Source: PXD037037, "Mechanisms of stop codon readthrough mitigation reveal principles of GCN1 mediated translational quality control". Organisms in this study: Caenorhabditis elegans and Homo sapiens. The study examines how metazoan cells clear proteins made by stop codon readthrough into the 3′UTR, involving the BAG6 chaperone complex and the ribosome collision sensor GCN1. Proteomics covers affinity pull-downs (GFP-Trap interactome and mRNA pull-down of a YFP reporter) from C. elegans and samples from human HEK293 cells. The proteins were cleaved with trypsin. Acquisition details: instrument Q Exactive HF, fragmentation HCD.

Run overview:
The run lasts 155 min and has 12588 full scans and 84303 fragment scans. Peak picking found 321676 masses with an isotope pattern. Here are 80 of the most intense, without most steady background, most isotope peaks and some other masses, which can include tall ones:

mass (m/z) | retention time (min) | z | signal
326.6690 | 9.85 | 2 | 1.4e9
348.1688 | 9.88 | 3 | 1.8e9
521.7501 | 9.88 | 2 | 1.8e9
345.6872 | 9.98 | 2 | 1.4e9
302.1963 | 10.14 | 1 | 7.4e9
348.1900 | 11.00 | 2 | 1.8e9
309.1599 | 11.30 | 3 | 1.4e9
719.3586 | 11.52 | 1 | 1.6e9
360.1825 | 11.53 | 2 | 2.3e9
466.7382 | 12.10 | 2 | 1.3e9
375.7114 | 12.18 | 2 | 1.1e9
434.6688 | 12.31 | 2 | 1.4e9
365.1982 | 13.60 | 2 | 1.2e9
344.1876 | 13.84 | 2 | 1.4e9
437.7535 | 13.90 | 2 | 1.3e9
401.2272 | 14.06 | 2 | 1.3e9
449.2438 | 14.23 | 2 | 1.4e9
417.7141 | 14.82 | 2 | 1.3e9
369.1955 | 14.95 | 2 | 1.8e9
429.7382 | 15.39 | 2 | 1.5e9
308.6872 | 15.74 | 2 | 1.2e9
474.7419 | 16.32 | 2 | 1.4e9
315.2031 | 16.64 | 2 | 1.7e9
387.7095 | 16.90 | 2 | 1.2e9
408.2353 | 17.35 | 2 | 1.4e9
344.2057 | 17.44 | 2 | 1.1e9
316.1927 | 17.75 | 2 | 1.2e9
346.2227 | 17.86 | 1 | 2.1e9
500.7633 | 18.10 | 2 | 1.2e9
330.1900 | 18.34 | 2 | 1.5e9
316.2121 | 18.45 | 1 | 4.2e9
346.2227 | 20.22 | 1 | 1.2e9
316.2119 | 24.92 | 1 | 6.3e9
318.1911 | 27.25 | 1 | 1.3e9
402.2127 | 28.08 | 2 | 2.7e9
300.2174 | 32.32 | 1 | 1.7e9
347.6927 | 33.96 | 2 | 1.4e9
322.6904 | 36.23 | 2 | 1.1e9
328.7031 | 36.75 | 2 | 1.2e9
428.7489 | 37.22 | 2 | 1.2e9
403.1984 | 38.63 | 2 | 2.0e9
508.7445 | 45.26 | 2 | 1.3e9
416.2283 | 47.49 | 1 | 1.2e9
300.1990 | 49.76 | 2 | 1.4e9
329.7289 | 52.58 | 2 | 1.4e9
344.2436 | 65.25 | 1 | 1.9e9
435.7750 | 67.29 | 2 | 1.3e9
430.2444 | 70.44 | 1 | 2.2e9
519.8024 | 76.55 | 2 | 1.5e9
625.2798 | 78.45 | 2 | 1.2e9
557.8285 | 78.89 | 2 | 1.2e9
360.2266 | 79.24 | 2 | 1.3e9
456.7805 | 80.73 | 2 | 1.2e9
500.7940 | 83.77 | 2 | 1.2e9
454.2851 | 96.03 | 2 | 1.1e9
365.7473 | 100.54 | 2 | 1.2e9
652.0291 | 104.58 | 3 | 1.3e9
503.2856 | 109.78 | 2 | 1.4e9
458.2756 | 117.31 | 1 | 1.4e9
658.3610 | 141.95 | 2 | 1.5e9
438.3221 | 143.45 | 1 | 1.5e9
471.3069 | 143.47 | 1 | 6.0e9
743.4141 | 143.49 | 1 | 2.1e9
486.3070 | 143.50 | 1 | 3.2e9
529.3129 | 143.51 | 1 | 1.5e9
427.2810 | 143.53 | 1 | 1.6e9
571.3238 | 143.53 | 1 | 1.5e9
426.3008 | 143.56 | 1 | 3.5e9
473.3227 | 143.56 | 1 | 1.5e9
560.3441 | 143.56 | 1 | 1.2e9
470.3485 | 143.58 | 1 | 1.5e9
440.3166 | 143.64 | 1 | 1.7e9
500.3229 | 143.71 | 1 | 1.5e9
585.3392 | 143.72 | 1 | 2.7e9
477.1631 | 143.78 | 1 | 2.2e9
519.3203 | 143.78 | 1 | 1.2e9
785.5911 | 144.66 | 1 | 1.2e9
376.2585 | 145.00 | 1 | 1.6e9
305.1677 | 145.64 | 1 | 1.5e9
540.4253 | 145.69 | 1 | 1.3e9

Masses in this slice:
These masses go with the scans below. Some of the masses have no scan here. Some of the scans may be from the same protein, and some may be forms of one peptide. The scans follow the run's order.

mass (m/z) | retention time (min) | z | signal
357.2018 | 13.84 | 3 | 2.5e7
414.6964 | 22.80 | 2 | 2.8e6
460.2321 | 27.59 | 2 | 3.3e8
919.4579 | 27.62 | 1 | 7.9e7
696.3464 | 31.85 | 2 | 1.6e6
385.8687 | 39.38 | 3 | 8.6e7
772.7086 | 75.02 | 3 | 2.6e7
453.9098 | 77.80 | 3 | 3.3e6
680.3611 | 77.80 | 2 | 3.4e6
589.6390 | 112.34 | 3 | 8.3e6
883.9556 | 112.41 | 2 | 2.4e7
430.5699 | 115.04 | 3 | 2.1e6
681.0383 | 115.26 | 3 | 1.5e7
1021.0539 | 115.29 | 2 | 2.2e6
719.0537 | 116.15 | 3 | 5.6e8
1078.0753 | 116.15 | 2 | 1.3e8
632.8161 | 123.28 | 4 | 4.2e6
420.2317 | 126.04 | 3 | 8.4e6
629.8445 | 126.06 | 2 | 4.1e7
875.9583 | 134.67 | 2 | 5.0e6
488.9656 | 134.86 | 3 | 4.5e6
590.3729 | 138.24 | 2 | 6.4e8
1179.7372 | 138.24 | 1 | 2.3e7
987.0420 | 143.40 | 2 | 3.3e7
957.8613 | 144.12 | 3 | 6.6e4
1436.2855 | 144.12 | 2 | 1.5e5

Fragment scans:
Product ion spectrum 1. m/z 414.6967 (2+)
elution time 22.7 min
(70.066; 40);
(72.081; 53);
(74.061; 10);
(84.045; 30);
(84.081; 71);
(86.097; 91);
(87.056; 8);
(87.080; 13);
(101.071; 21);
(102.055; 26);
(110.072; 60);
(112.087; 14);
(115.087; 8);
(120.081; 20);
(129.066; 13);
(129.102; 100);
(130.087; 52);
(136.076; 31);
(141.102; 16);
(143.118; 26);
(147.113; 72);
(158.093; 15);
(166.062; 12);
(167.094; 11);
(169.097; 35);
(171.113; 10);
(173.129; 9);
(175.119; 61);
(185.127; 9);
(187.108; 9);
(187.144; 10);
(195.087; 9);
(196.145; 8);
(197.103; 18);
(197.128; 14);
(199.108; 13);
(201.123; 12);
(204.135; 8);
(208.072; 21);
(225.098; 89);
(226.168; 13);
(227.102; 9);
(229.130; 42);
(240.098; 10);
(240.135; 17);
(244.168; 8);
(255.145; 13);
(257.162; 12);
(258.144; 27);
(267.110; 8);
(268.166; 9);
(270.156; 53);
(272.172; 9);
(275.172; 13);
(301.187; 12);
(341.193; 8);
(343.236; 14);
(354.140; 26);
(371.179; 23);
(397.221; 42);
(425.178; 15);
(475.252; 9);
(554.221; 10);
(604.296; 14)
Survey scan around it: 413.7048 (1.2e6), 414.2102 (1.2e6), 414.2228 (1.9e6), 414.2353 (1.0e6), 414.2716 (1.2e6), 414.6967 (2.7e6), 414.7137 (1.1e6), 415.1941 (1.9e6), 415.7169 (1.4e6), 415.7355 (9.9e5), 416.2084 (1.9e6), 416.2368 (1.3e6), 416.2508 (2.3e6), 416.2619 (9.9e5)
Likeliest peptide: SHEAEQK (0.99)
Fragment annotation:
84.045,Imm-E-H2O
84.081,Imm-K-NH3
101.071,Imm-Q
102.055,Imm-E
110.072,Imm-H
129.102,y1-H2O
130.087,y1-NH3
147.113,y1
197.103,a2
225.098,b2
257.162,y2-H2O
258.144,y2-NH3
275.172,y2
354.140,b3
371.179,y6(2+)
425.178,b4
475.252,y4
554.221,b5
604.296,y5

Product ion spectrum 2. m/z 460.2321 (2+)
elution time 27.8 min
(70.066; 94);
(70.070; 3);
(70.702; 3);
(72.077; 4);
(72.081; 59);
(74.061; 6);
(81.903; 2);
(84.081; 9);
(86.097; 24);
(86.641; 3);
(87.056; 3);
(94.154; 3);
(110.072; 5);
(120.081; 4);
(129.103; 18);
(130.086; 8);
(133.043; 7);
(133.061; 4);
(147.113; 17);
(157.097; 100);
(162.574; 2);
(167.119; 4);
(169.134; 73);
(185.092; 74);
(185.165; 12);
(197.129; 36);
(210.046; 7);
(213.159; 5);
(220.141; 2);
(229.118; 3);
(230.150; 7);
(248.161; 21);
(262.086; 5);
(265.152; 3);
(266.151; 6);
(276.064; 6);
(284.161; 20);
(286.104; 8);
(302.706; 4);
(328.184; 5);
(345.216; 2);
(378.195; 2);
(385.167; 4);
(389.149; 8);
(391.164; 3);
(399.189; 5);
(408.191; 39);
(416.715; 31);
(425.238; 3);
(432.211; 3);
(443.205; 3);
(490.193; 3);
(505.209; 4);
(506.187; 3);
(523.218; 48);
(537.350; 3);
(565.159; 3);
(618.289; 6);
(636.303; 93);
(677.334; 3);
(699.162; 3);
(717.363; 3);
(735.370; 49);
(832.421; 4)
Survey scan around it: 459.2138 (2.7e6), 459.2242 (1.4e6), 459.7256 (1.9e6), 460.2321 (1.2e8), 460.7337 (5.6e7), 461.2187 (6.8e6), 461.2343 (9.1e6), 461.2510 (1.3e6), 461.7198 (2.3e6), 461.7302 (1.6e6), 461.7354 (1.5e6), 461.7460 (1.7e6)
Likeliest peptide: SPVIDC(+57.02)TK (0.99)
Fragment annotation:
70.066,Imm-P
72.081,Imm-V
74.061,Imm-T
84.081,Imm-K-NH3
86.097,Imm-L/I
129.103,y1-H2O
130.086,y1-NH3
133.043,Imm-C(cam)
147.113,y1
157.097,a2
169.134,internal PV-CO
185.092,b2
185.165,internal VI-CO
197.129,internal PV
213.159,internal VI
229.118,internal ID
230.150,y2-H2O
248.161,y2
262.086,internal C(+57.02)T
266.151,b3-H2O
276.064,internal DC(+57.02)
284.161,b3
389.149,internal IDC(+57.02)
391.164,y3-NH3
408.191,y3
416.715,y7(2+)
425.238,internal PVID
490.193,internal IDC(+57.02)T
505.209,y4-H2O
506.187,y4-NH3
523.218,y4
618.289,y5-H2O
636.303,y5
717.363,y6-H2O
735.370,y6
832.421,y7

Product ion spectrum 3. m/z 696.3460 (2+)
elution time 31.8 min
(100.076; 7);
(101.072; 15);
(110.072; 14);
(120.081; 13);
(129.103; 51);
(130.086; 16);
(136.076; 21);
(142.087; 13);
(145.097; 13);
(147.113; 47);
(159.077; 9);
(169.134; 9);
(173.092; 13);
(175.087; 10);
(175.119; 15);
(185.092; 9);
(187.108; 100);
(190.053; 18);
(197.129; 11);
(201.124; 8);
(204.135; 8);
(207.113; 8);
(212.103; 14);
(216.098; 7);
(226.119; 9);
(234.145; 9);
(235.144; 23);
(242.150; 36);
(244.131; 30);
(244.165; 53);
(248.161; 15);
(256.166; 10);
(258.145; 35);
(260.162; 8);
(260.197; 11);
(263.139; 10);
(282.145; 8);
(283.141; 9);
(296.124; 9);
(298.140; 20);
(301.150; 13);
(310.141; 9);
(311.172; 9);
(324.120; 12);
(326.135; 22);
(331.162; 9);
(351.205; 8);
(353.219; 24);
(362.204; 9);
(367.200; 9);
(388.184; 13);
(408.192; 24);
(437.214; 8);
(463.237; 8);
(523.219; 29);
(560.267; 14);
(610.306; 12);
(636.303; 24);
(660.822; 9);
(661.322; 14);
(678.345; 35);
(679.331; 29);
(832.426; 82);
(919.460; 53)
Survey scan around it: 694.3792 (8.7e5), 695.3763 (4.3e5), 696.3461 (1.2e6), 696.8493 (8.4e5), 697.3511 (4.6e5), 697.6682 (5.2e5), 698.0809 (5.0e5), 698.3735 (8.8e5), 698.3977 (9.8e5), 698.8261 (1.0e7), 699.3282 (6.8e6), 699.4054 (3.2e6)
Relative to scan 2, this peptide measures about 472.23 Da heavier. The peaks in common include that scan's y1, y2, y3, y4, y5 and y7.
Likeliest peptide: ATGGK(+58.01)SPVIDC(+57.02)TK (0.75)
Fragment annotation:
129.103,y1-H2O
130.086,y1-NH3
145.097,a2
147.113,y1
173.092,b2
212.103,b3-H2O
216.098,internal TGG
248.161,y2
301.150,internal GGK(+58.01)
331.162,internal GK(+58.01)S
388.184,internal GGK(+58.01)S
408.192,y3
523.219,y4
560.267,b6
610.306,y11(2+)
636.303,y5
660.822,y12(2+)
832.426,y7
919.460,y8

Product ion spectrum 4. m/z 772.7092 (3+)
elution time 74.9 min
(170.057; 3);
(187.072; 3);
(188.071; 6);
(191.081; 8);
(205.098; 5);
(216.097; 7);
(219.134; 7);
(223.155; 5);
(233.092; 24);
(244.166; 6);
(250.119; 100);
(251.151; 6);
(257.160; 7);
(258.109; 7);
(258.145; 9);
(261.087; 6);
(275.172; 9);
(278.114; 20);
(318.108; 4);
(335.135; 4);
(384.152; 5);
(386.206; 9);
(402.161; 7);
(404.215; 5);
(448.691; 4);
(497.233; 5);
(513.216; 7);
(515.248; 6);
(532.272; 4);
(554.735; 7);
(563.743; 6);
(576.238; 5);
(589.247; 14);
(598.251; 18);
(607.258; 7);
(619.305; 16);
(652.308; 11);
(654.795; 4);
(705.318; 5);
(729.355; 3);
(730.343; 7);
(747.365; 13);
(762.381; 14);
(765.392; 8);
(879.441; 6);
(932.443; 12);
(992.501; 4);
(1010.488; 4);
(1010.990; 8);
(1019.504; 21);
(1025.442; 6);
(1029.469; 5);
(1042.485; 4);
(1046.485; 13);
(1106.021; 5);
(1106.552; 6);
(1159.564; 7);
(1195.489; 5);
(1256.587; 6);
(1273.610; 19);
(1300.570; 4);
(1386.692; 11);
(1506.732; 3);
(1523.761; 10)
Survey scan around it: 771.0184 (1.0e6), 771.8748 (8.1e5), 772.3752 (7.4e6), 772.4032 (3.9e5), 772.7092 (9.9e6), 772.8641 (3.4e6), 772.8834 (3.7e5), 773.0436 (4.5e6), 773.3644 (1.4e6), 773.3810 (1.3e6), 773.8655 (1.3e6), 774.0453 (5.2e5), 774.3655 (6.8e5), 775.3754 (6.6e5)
Likeliest peptide: no reliable match

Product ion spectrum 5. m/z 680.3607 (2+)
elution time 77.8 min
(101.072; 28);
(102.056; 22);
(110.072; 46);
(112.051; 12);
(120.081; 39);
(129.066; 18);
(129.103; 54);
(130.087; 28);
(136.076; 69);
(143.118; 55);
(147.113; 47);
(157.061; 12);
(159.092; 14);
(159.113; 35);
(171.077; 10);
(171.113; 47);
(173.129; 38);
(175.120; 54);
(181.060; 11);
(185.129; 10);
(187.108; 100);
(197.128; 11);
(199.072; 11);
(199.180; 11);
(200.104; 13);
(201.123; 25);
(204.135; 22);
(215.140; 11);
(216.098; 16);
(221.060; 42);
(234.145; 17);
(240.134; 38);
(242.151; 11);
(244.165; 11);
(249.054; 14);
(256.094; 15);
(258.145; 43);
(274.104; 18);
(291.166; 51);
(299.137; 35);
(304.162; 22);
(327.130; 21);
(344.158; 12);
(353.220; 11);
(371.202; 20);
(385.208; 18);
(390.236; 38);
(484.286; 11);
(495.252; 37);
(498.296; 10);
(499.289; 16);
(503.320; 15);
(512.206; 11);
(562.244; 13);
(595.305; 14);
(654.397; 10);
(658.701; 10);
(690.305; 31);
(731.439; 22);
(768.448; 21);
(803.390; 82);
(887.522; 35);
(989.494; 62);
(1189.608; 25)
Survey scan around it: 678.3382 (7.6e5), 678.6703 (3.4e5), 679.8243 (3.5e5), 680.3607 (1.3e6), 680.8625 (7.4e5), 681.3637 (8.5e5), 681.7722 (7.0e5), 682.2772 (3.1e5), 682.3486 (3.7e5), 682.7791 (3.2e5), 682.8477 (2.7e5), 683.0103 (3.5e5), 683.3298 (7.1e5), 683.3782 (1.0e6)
Likeliest peptide: ESGAQGVEVIVSGK (0.99)
Fragment annotation:
101.072,Imm-Q
102.056,a1
129.103,y1-H2O
130.087,y1-NH3
147.113,y1
187.108,y2-NH3
199.072,b2-H2O
204.135,y2
216.098,internal SGA
256.094,b3-H2O
274.104,b3
291.166,y3
327.130,b4-H2O
344.158,internal SGAQ
385.208,internal GVEV
390.236,y4
499.289,y10-H2O(2+)
503.320,y5
512.206,b6-H2O
731.439,y7
887.522,y9

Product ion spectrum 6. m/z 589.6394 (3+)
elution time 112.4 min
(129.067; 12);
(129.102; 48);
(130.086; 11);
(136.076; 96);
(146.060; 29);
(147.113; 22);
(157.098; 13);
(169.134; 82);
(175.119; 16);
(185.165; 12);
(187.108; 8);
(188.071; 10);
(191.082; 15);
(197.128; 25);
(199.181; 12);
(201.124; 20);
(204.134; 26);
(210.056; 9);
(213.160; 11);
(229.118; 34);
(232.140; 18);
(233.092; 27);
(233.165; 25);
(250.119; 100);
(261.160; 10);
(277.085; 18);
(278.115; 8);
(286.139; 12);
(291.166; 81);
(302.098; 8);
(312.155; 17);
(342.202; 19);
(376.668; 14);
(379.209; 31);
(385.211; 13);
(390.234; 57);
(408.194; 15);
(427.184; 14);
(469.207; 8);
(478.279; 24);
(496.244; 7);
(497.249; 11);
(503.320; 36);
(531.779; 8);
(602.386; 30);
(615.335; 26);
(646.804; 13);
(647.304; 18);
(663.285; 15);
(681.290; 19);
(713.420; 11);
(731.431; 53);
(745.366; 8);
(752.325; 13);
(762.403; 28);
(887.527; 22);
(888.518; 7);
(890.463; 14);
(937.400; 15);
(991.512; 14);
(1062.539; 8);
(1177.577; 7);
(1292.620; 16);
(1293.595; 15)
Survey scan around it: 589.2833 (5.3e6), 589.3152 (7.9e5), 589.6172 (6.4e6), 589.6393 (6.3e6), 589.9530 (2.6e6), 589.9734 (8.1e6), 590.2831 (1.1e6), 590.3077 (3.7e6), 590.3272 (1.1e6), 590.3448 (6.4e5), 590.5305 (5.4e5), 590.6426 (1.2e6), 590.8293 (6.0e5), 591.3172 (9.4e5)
Against scan 5, this peptide measures about 407.19 Da heavier. Recurring here: scan 5's y1, y2, y3, y4, y5, y7 and y9. Moved by the same mass: scan 5's b3 to 681.290 (b6 here).
Likeliest peptide: FIM(+15.99)ESGAQGVEVIVSGK (0.99)
Fragment annotation:
129.102,y1-H2O
130.086,y1-NH3
147.113,y1
187.108,y2-NH3
204.134,y2
233.165,a2
261.160,b2
286.139,internal GVE
291.166,y3
342.202,internal EVI
385.211,internal GVEV
390.234,y4
408.194,b3
503.320,y5
602.386,y6
663.285,b6-H2O
681.290,b6
713.420,y7-H2O
731.431,y7
745.366,y15-NH3(2+)
752.325,b7
887.527,y9
937.400,b9
Apparently also in the isolation window: NYPVDDATQFHVFGR, charge 3, m/z 589.28; its peaks: y1 175.119, y2 232.140, b2 278.115, y3 379.209, y4 478.279, y5 615.335, y6 762.403, y7 890.463, y8 991.512, y10 1177.577

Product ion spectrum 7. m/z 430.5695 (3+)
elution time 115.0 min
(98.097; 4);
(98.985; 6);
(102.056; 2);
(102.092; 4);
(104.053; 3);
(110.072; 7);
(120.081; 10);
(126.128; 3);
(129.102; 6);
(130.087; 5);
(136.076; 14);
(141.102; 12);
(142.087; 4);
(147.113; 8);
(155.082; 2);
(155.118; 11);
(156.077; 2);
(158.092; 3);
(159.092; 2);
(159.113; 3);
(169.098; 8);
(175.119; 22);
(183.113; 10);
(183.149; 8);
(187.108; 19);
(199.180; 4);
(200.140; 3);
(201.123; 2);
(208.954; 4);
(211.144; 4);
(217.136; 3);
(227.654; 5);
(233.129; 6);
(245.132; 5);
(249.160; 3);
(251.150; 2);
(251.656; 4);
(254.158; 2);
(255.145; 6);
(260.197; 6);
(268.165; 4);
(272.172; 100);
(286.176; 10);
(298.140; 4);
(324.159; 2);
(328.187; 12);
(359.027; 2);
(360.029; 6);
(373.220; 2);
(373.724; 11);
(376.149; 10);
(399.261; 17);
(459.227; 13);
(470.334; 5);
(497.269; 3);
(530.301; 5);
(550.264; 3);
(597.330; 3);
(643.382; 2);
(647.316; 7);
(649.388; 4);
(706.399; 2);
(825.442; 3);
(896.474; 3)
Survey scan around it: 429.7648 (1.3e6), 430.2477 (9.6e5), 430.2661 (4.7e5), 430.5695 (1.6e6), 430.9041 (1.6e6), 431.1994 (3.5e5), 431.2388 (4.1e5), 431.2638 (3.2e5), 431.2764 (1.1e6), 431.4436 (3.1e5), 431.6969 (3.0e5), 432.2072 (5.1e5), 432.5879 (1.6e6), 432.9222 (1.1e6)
Likeliest peptide: VK(+58.01)IMLPYDPR (0.70)
Fragment annotation:
104.053,Imm-M
136.076,Imm-Y
158.092,y1-NH3
175.119,y1
183.149,internal LP-CO
211.144,internal LP
217.136,internal IM-CO
245.132,internal IM
255.145,y2-NH3
268.165,b2-H2O
272.172,y2
286.176,b2
324.159,y5(2+)
376.149,internal PYD
399.261,b3
530.301,b4
550.264,y4
643.382,b5
647.316,y5

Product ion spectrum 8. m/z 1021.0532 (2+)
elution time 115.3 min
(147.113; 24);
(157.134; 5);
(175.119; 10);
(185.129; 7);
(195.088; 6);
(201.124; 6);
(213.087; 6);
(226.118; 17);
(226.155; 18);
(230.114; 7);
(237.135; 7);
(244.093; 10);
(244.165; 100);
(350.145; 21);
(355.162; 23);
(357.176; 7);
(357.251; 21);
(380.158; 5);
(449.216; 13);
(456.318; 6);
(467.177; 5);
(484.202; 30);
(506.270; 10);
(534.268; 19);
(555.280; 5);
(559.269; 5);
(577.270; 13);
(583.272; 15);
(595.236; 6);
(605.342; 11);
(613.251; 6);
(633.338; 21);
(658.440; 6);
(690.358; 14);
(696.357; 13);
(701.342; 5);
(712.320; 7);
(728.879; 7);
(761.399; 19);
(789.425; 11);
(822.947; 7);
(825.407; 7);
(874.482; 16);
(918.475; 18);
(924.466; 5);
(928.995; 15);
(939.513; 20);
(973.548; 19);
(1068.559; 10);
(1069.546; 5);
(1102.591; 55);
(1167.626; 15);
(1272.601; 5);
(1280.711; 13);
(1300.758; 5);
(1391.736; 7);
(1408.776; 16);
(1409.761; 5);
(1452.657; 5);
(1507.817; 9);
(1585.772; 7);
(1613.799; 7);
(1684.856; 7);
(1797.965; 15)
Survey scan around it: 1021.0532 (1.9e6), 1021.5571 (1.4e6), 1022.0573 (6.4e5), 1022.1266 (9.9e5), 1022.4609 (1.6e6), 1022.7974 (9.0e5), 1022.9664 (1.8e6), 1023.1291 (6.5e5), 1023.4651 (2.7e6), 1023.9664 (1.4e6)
Likeliest peptide: ALPDHVQIVEPQEEVLPK (0.99)
Fragment annotation:
147.113,y1
157.134,a2
185.129,b2
213.087,internal PD
226.118,internal PQ
226.155,y2-H2O
237.135,internal HV
244.165,y2
350.145,internal PDH
355.162,internal EPQ
357.251,y3
449.216,internal PDHV
456.318,y4
484.202,internal EPQE
506.270,a5
534.268,b5
577.270,internal PDHVQ
583.272,internal PQEEV
605.342,a6
633.338,b6
690.358,internal PDHVQI
696.357,internal PQEEVL
728.879,b13(2+)
761.399,b7
822.947,y14(2+)
874.482,b8
928.995,y16(2+)
939.513,y8
973.548,b9
1068.559,y9
1102.591,b10
1167.626,y10
1280.711,y11
1391.736,y12-NH3
1408.776,y12
1585.772,b14
1684.856,b15

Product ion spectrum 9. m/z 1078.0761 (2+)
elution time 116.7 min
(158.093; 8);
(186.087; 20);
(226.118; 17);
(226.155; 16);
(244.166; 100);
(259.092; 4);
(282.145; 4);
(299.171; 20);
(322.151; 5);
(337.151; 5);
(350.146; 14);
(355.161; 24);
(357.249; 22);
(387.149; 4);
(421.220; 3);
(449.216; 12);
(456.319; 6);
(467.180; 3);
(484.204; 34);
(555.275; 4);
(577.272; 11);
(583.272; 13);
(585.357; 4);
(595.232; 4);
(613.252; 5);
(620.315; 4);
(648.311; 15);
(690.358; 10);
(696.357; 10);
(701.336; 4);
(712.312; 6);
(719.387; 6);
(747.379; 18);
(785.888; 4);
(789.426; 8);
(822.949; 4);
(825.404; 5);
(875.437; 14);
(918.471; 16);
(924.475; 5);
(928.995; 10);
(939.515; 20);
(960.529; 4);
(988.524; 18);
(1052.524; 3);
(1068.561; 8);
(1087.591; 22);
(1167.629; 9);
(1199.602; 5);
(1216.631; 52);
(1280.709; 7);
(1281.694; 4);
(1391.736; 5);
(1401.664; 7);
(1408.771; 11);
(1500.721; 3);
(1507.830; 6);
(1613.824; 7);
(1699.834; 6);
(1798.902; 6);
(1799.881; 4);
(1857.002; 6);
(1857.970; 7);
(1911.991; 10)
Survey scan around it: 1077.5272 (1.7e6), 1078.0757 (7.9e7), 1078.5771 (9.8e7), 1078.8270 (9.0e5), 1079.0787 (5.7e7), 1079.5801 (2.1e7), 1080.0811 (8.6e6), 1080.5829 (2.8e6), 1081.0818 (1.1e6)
Compared with scan 8, the neutral mass is about 114.05 Da heavier. Recurring here: that scan's y4, y8, y9, y10, y11, y12, y14(2+) and y16(2+). Shifted by that mass: scan 8's b2 to 299.171 (b3 here), b5 to 648.311 (b6 here), b6 to 747.379 (b7 here), b7 to 875.437 (b8 here), b8 to 988.524 (b9 here).
Likeliest peptide: NALPDHVQIVEPQEEVLPK (0.99)
Fragment annotation:
158.093,a2
186.087,b2
226.118,internal PQ
226.155,y2-H2O
244.166,y2
259.092,internal EE
282.145,b3-NH3
299.171,b3
337.151,internal EPQ-H2O
350.146,internal PDH
355.161,internal EPQ
357.249,y3
387.149,internal QEE
449.216,internal PDHV
456.319,y4
484.204,internal EPQE
577.272,internal PDHVQ
583.272,internal PQEEV
585.357,y5
620.315,a6
648.311,b6
690.358,internal PDHVQI
696.357,internal PQEEVL
719.387,a7
747.379,b7
785.888,b14(2+)
822.949,y14(2+)
875.437,b8
928.995,y16(2+)
939.515,y8
960.529,a9
988.524,b9
1068.561,y9
1087.591,b10
1167.629,y10
1199.602,b11-NH3
1216.631,b11
1280.709,y11
1391.736,y12-NH3
1408.771,y12
1507.830,y13
1699.834,b15
1798.902,b16
1911.991,b17

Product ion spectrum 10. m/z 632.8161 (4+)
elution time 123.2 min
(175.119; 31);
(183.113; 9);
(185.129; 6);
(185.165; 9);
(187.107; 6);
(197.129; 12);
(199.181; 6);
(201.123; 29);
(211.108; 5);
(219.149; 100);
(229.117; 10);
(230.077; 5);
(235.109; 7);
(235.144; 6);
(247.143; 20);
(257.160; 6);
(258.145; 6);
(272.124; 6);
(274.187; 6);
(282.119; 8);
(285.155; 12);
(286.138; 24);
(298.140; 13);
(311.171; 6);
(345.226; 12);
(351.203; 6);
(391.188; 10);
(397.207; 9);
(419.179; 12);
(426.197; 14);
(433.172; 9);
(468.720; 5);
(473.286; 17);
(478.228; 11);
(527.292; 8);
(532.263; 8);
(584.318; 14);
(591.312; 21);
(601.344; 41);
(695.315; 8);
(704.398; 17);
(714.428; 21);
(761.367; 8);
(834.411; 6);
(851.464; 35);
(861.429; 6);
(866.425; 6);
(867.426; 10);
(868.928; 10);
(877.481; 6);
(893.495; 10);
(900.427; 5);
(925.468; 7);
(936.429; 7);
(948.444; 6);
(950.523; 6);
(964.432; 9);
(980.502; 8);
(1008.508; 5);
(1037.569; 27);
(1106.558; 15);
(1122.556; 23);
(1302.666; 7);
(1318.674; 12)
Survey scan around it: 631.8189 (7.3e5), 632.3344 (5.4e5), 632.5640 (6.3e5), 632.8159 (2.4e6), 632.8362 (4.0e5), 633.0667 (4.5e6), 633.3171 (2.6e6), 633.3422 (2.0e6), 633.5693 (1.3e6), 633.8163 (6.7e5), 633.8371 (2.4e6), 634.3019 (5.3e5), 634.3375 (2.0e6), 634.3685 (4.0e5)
Likeliest peptide: FVDGLM(+15.99)IHSGHP(+15.99)VNDYIQQAVR (0.45) or FVDGLM(+15.99)IH(+15.99)SGHPVNDYIQQAVR (0.05) or FVDGLM(+15.99)IHSGH(+15.99)PVNDYIQQAVR (0.05)
Positional isomers that this scan does not fully resolve.
Fragment annotation (best match):
175.119,y1
219.149,a2
247.143,b2
257.160,y2-NH3
272.124,internal VDG
274.187,y2
282.119,internal HSG
286.138,internal DGL
345.226,y3
419.179,internal HSGH
433.172,internal DGLM(+15.99)
473.286,y4
584.318,y5-NH3
601.344,y5
714.428,y6
761.367,y20(3+)
868.928,y15(2+)
877.481,y7
925.468,y16(2+)
1106.558,y9
1318.674,y11

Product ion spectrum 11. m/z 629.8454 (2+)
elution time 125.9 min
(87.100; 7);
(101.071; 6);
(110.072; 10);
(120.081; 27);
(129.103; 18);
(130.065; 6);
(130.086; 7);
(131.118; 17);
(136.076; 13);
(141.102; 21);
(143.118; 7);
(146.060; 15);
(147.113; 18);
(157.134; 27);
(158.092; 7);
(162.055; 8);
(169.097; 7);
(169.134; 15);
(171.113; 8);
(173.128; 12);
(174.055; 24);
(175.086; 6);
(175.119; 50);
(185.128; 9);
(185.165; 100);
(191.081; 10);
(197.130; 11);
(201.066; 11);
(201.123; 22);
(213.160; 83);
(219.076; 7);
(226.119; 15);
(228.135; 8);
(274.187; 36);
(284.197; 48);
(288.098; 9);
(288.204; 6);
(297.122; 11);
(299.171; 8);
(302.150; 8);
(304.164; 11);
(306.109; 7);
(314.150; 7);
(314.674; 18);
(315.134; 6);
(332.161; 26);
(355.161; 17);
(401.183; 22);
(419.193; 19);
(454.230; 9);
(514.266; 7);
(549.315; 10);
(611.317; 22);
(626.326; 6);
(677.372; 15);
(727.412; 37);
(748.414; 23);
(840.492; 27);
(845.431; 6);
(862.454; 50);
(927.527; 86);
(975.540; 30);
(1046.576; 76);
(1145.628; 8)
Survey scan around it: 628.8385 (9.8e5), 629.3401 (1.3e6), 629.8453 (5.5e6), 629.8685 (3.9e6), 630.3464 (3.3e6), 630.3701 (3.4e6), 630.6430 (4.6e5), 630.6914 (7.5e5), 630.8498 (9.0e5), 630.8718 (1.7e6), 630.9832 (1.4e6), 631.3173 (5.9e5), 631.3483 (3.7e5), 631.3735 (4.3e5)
Likeliest peptide: LW(+31.99)SLVPQEVR (0.90)
Fragment annotation:
101.071,Imm-Q
158.092,y1-NH3
175.119,y1
274.187,y2
304.164,a2
314.150,b2-H2O
314.674,y5(2+)
332.161,b2
355.161,internal PQE
401.183,b3-H2O
419.193,b3
454.230,internal VPQE
514.266,b4-H2O
611.317,y5-NH3
727.412,y6
840.492,y7
927.527,y8

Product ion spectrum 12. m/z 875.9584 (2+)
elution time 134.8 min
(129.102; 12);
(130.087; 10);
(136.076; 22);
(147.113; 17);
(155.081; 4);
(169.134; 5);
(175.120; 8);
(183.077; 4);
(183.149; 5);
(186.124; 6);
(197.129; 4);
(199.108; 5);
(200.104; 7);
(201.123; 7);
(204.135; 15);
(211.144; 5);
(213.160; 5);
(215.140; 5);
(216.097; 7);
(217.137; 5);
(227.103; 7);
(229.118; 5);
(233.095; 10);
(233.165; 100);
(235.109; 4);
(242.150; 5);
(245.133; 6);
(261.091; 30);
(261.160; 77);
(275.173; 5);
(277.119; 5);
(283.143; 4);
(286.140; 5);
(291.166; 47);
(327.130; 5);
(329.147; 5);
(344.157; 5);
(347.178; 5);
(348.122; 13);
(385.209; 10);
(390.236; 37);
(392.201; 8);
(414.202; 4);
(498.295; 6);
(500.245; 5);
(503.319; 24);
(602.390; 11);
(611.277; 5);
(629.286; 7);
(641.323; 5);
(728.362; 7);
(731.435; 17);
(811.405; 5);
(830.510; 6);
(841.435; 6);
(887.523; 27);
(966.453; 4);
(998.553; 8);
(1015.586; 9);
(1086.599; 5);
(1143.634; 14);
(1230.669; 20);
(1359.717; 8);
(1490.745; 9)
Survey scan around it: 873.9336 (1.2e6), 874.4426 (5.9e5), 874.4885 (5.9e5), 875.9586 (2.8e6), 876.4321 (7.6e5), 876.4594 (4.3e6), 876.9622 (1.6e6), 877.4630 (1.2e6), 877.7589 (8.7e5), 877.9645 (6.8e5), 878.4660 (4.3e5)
Against scan 6, the neutral mass is about 15.99 Da lighter. The peaks in common include scan 6's y1, y2, y3, y4, y5, y6, y7 and y9. Moved by the same mass: that scan's b3 to 392.201.
Likeliest peptide: FIMESGAQGVEVIVSGK (0.99)
Fragment annotation:
129.102,y1-H2O
130.087,y1-NH3
147.113,y1
186.124,y2-H2O
200.104,internal AQ
201.123,internal VE-CO
204.135,y2
213.160,internal VI
216.097,internal SGA
217.137,internal IM-CO
229.118,internal VE
233.095,internal ME-CO
233.165,a2
245.133,internal IM
261.091,internal ME
261.160,b2
286.140,internal GVE
291.166,y3
344.157,internal SGAQ
348.122,internal MES
385.209,internal GVEV
390.236,y4
392.201,b3
414.202,internal QGVE
503.319,y5
602.390,y6
731.435,y7
830.510,y8
887.523,y9
998.553,y10-NH3
1015.586,y10
1086.599,y11
1143.634,y12
1230.669,y13
1359.717,y14
1490.745,y15

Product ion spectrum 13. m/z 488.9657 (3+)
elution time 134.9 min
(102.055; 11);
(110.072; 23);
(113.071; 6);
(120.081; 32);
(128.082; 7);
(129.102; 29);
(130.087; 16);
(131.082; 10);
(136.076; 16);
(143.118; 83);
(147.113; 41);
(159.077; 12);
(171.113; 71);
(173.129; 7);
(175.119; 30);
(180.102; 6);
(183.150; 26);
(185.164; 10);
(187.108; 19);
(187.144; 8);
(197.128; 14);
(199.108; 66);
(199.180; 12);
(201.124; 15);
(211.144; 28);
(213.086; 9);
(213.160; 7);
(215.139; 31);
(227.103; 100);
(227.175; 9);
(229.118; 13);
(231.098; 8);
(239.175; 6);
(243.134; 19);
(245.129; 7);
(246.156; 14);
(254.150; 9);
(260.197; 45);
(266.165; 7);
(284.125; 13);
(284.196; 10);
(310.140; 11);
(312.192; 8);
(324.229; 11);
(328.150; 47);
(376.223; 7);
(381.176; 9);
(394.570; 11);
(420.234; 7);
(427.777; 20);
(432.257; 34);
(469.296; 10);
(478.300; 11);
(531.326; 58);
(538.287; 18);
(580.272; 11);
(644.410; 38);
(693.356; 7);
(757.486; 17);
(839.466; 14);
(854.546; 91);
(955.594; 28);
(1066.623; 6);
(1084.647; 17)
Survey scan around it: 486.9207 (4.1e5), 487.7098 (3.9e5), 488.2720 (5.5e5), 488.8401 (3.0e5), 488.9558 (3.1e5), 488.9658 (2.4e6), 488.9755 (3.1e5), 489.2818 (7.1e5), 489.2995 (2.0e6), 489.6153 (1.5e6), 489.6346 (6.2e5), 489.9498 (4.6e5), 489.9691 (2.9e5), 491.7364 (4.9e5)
Likeliest peptide: GLLPETPLIVK(+58.01)AR (0.75)
Fragment annotation:
102.055,Imm-E
143.118,a2
171.113,b2
175.119,y1
246.156,y2
266.165,y4(2+)
284.196,b3
310.140,internal PET-H2O
312.192,internal TPL
324.229,internal LLP
328.150,internal PET
394.570,y10(3+)
427.777,y7(2+)
432.257,y3
469.296,y8-H2O(2+)
478.300,y8(2+)
531.326,y4
538.287,internal PETPL
644.410,y5
757.486,y6
854.546,y7
955.594,y8
1066.623,y9-H2O

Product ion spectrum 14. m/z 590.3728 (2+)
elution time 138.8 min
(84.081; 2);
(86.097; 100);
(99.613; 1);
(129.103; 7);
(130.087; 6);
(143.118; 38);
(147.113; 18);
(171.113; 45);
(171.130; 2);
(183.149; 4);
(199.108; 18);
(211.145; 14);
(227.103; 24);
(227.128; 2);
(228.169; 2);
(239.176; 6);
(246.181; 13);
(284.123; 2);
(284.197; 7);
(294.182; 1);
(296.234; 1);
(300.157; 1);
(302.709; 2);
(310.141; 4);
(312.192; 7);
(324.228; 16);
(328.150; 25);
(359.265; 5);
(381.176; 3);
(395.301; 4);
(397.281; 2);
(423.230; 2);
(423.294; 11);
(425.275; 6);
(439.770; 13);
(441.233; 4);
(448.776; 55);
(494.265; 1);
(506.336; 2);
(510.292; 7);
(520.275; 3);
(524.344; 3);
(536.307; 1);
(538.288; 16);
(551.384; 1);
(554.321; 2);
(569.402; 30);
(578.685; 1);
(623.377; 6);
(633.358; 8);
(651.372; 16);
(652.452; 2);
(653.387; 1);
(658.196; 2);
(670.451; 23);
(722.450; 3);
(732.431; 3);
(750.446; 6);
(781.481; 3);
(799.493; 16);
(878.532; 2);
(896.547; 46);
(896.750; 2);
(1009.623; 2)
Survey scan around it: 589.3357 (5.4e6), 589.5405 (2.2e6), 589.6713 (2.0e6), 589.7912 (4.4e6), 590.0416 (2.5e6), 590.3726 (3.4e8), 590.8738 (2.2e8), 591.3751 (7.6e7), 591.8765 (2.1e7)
Likeliest peptide: GLLPETPLIVK (0.99)
Fragment annotation:
84.081,Imm-K-NH3
86.097,Imm-L/I
129.103,y1-H2O
130.087,y1-NH3
143.118,a2
147.113,y1
171.113,b2
183.149,internal LP-CO
199.108,internal TP
211.145,internal LP
227.103,internal PE
228.169,y2-H2O
246.181,y2
284.197,b3
294.182,internal TPL-H2O
310.141,internal PET-H2O
312.192,internal TPL
324.228,internal LLP
328.150,internal PET
359.265,y3
423.294,internal PLIV
425.275,internal TPLI
439.770,y8-H2O(2+)
441.233,internal LPET
448.776,y8(2+)
510.292,b5
538.288,internal PETPL
569.402,y5
651.372,internal PETPLI
670.451,y6
781.481,y7-H2O
799.493,y7
878.532,y8-H2O
896.547,y8
1009.623,y9

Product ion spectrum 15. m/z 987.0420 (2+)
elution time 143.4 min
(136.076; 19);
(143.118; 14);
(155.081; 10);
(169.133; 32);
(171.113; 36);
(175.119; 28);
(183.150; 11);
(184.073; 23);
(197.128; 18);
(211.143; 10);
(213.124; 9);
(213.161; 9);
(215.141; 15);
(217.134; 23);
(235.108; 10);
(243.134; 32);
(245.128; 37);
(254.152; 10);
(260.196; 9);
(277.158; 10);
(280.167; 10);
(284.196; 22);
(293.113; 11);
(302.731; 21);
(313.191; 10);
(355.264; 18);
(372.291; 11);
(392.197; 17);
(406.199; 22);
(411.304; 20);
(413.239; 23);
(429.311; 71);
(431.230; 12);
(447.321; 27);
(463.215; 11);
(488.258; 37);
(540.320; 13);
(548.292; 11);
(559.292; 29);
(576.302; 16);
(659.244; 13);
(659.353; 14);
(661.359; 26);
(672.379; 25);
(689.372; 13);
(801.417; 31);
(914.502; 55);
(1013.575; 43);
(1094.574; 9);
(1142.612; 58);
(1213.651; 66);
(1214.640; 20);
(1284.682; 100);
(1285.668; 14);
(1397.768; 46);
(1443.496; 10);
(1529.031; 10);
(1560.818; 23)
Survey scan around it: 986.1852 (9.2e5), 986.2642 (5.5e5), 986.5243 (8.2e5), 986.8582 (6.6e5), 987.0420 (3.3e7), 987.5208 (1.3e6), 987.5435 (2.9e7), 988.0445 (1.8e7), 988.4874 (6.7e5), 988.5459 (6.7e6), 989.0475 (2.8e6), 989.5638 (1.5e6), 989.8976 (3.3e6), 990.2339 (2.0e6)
Likeliest peptide: AVLEYLAAEVLELAGNAAR (0.99)
Fragment annotation:
136.076,Imm-Y
143.118,a2
171.113,b2
175.119,y1
243.134,internal LE
284.196,b3
293.113,internal EY
406.199,internal LEY
413.239,b4
431.230,y4
488.258,y5
559.292,y6
576.302,b5
672.379,y7
801.417,y8
914.502,y9
1013.575,y10
1142.612,y11
1213.651,y12
1284.682,y13
1397.768,y14
1560.818,y15

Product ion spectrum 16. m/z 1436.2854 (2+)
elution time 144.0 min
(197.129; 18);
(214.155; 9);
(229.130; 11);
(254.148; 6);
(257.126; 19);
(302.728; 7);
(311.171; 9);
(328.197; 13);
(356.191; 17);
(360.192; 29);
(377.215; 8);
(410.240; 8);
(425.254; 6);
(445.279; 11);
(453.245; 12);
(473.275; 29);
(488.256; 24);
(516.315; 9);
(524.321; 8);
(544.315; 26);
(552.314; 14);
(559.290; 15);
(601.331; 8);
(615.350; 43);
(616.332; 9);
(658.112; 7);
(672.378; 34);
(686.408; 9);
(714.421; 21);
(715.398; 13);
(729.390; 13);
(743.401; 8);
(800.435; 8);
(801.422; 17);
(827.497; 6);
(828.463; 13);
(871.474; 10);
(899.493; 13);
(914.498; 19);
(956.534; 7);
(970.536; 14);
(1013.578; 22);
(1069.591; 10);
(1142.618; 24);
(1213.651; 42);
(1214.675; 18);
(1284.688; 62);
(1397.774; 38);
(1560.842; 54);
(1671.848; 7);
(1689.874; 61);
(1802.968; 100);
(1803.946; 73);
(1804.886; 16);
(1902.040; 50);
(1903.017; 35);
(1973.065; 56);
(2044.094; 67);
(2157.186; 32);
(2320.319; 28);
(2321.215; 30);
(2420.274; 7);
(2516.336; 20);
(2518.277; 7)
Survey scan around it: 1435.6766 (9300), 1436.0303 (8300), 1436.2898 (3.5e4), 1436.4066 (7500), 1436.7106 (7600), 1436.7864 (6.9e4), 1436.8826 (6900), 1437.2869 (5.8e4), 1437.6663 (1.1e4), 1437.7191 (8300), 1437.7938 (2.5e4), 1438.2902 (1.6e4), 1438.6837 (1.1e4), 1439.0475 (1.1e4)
Relative to scan 15, the neutral mass is about 898.49 Da heavier. Shared peaks include scan 15's y8, y9, y10, y11, y12, y13, y14 and y15. Moved by the same mass: that scan's b2 to 1069.591 (b12 here).
Likeliest peptide: VGAGAPVYLAAVLEYLAAEVLELAGNAAR (0.99)
Fragment annotation:
197.129,internal PV
229.130,y2-NH3
257.126,internal NAA
328.197,a5
356.191,b5
360.192,internal PVY
453.245,b6
473.275,internal PVYL
488.256,y5
524.321,a7
544.315,internal PVYLA
552.314,b7
559.290,y6
615.350,internal PVYLAA
672.378,y7
801.422,y8
828.463,b9
899.493,b10
914.498,y9
970.536,b11
1013.578,y10
1069.591,b12
1142.618,y11
1213.651,y12
1284.688,y13
1397.774,y14
1560.842,y15
1671.848,y16-H2O
1689.874,y16
1802.968,y17
1902.040,y18
1973.065,y19
2044.094,y20
2157.186,y21
2516.336,y24

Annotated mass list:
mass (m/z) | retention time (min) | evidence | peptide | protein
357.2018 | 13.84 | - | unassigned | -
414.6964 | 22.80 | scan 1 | SHEAEQK | rpl-27a
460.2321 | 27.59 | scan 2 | SPVIDC(+57.02)TK | rpl-27a
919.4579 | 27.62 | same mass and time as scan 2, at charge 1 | SPVIDC(+57.02)TK | rpl-27a
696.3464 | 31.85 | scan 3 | ATGGK(+58.01)SPVIDC(+57.02)TK (uncertain) | rpl-27a, if the peptide is right
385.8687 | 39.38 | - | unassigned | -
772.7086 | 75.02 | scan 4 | unassigned | -
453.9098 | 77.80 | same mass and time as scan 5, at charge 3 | ESGAQGVEVIVSGK | rps-3
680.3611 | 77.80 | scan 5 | ESGAQGVEVIVSGK | rps-3
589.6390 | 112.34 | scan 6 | FIM(+15.99)ESGAQGVEVIVSGK | rps-3
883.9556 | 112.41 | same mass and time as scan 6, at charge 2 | FIM(+15.99)ESGAQGVEVIVSGK | rps-3
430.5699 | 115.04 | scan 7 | VK(+58.01)IMLPYDPR (uncertain) | rps-3, if the peptide is right
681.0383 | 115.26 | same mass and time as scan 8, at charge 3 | ALPDHVQIVEPQEEVLPK | rps-3
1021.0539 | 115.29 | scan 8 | ALPDHVQIVEPQEEVLPK | rps-3
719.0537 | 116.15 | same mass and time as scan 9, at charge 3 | NALPDHVQIVEPQEEVLPK | rps-3
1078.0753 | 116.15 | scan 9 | NALPDHVQIVEPQEEVLPK | rps-3
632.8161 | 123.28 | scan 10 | FVDGLM(+15.99)IHSGHP(+15.99)VNDYIQQAVR (only a guess) | rps-3, if the peptide is right
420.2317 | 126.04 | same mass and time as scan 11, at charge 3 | LW(+31.99)SLVPQEVR | rpl-27a
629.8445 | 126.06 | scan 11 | LW(+31.99)SLVPQEVR | rpl-27a
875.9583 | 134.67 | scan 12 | FIMESGAQGVEVIVSGK | rps-3
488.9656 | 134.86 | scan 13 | GLLPETPLIVK(+58.01)AR (uncertain) | rpl-27a, if the peptide is right
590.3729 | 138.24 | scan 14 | GLLPETPLIVK | rpl-27a
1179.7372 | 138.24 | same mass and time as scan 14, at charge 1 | GLLPETPLIVK | rpl-27a
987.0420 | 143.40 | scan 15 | AVLEYLAAEVLELAGNAAR | his-3
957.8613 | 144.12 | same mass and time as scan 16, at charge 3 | VGAGAPVYLAAVLEYLAAEVLELAGNAAR | his-3
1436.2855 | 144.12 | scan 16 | VGAGAPVYLAAVLEYLAAEVLELAGNAAR | his-3

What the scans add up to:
- Scans 1, 2, 11 and 14: 4 peptides of Large ribosomal subunit protein uL15 (rpl-27a, Q9BKU5). These scans cover residues 78-87, 95-102, 112-122 and 127-133 of its 145 residues. Scans 3 and 13 may belong here too.
- Scans 5, 6, 8, 9 and 12: 4 peptides of Small ribosomal subunit protein uS3 (rps-3, P48152). These scans cover residues 127-143 and 204-222 of its 247 residues. Scans 7 and 10 may belong here too.
- Scans 15 and 16: 2 peptides of Histone H2A (his-3, P09588). These scans cover residues 45-73 of its 127 residues.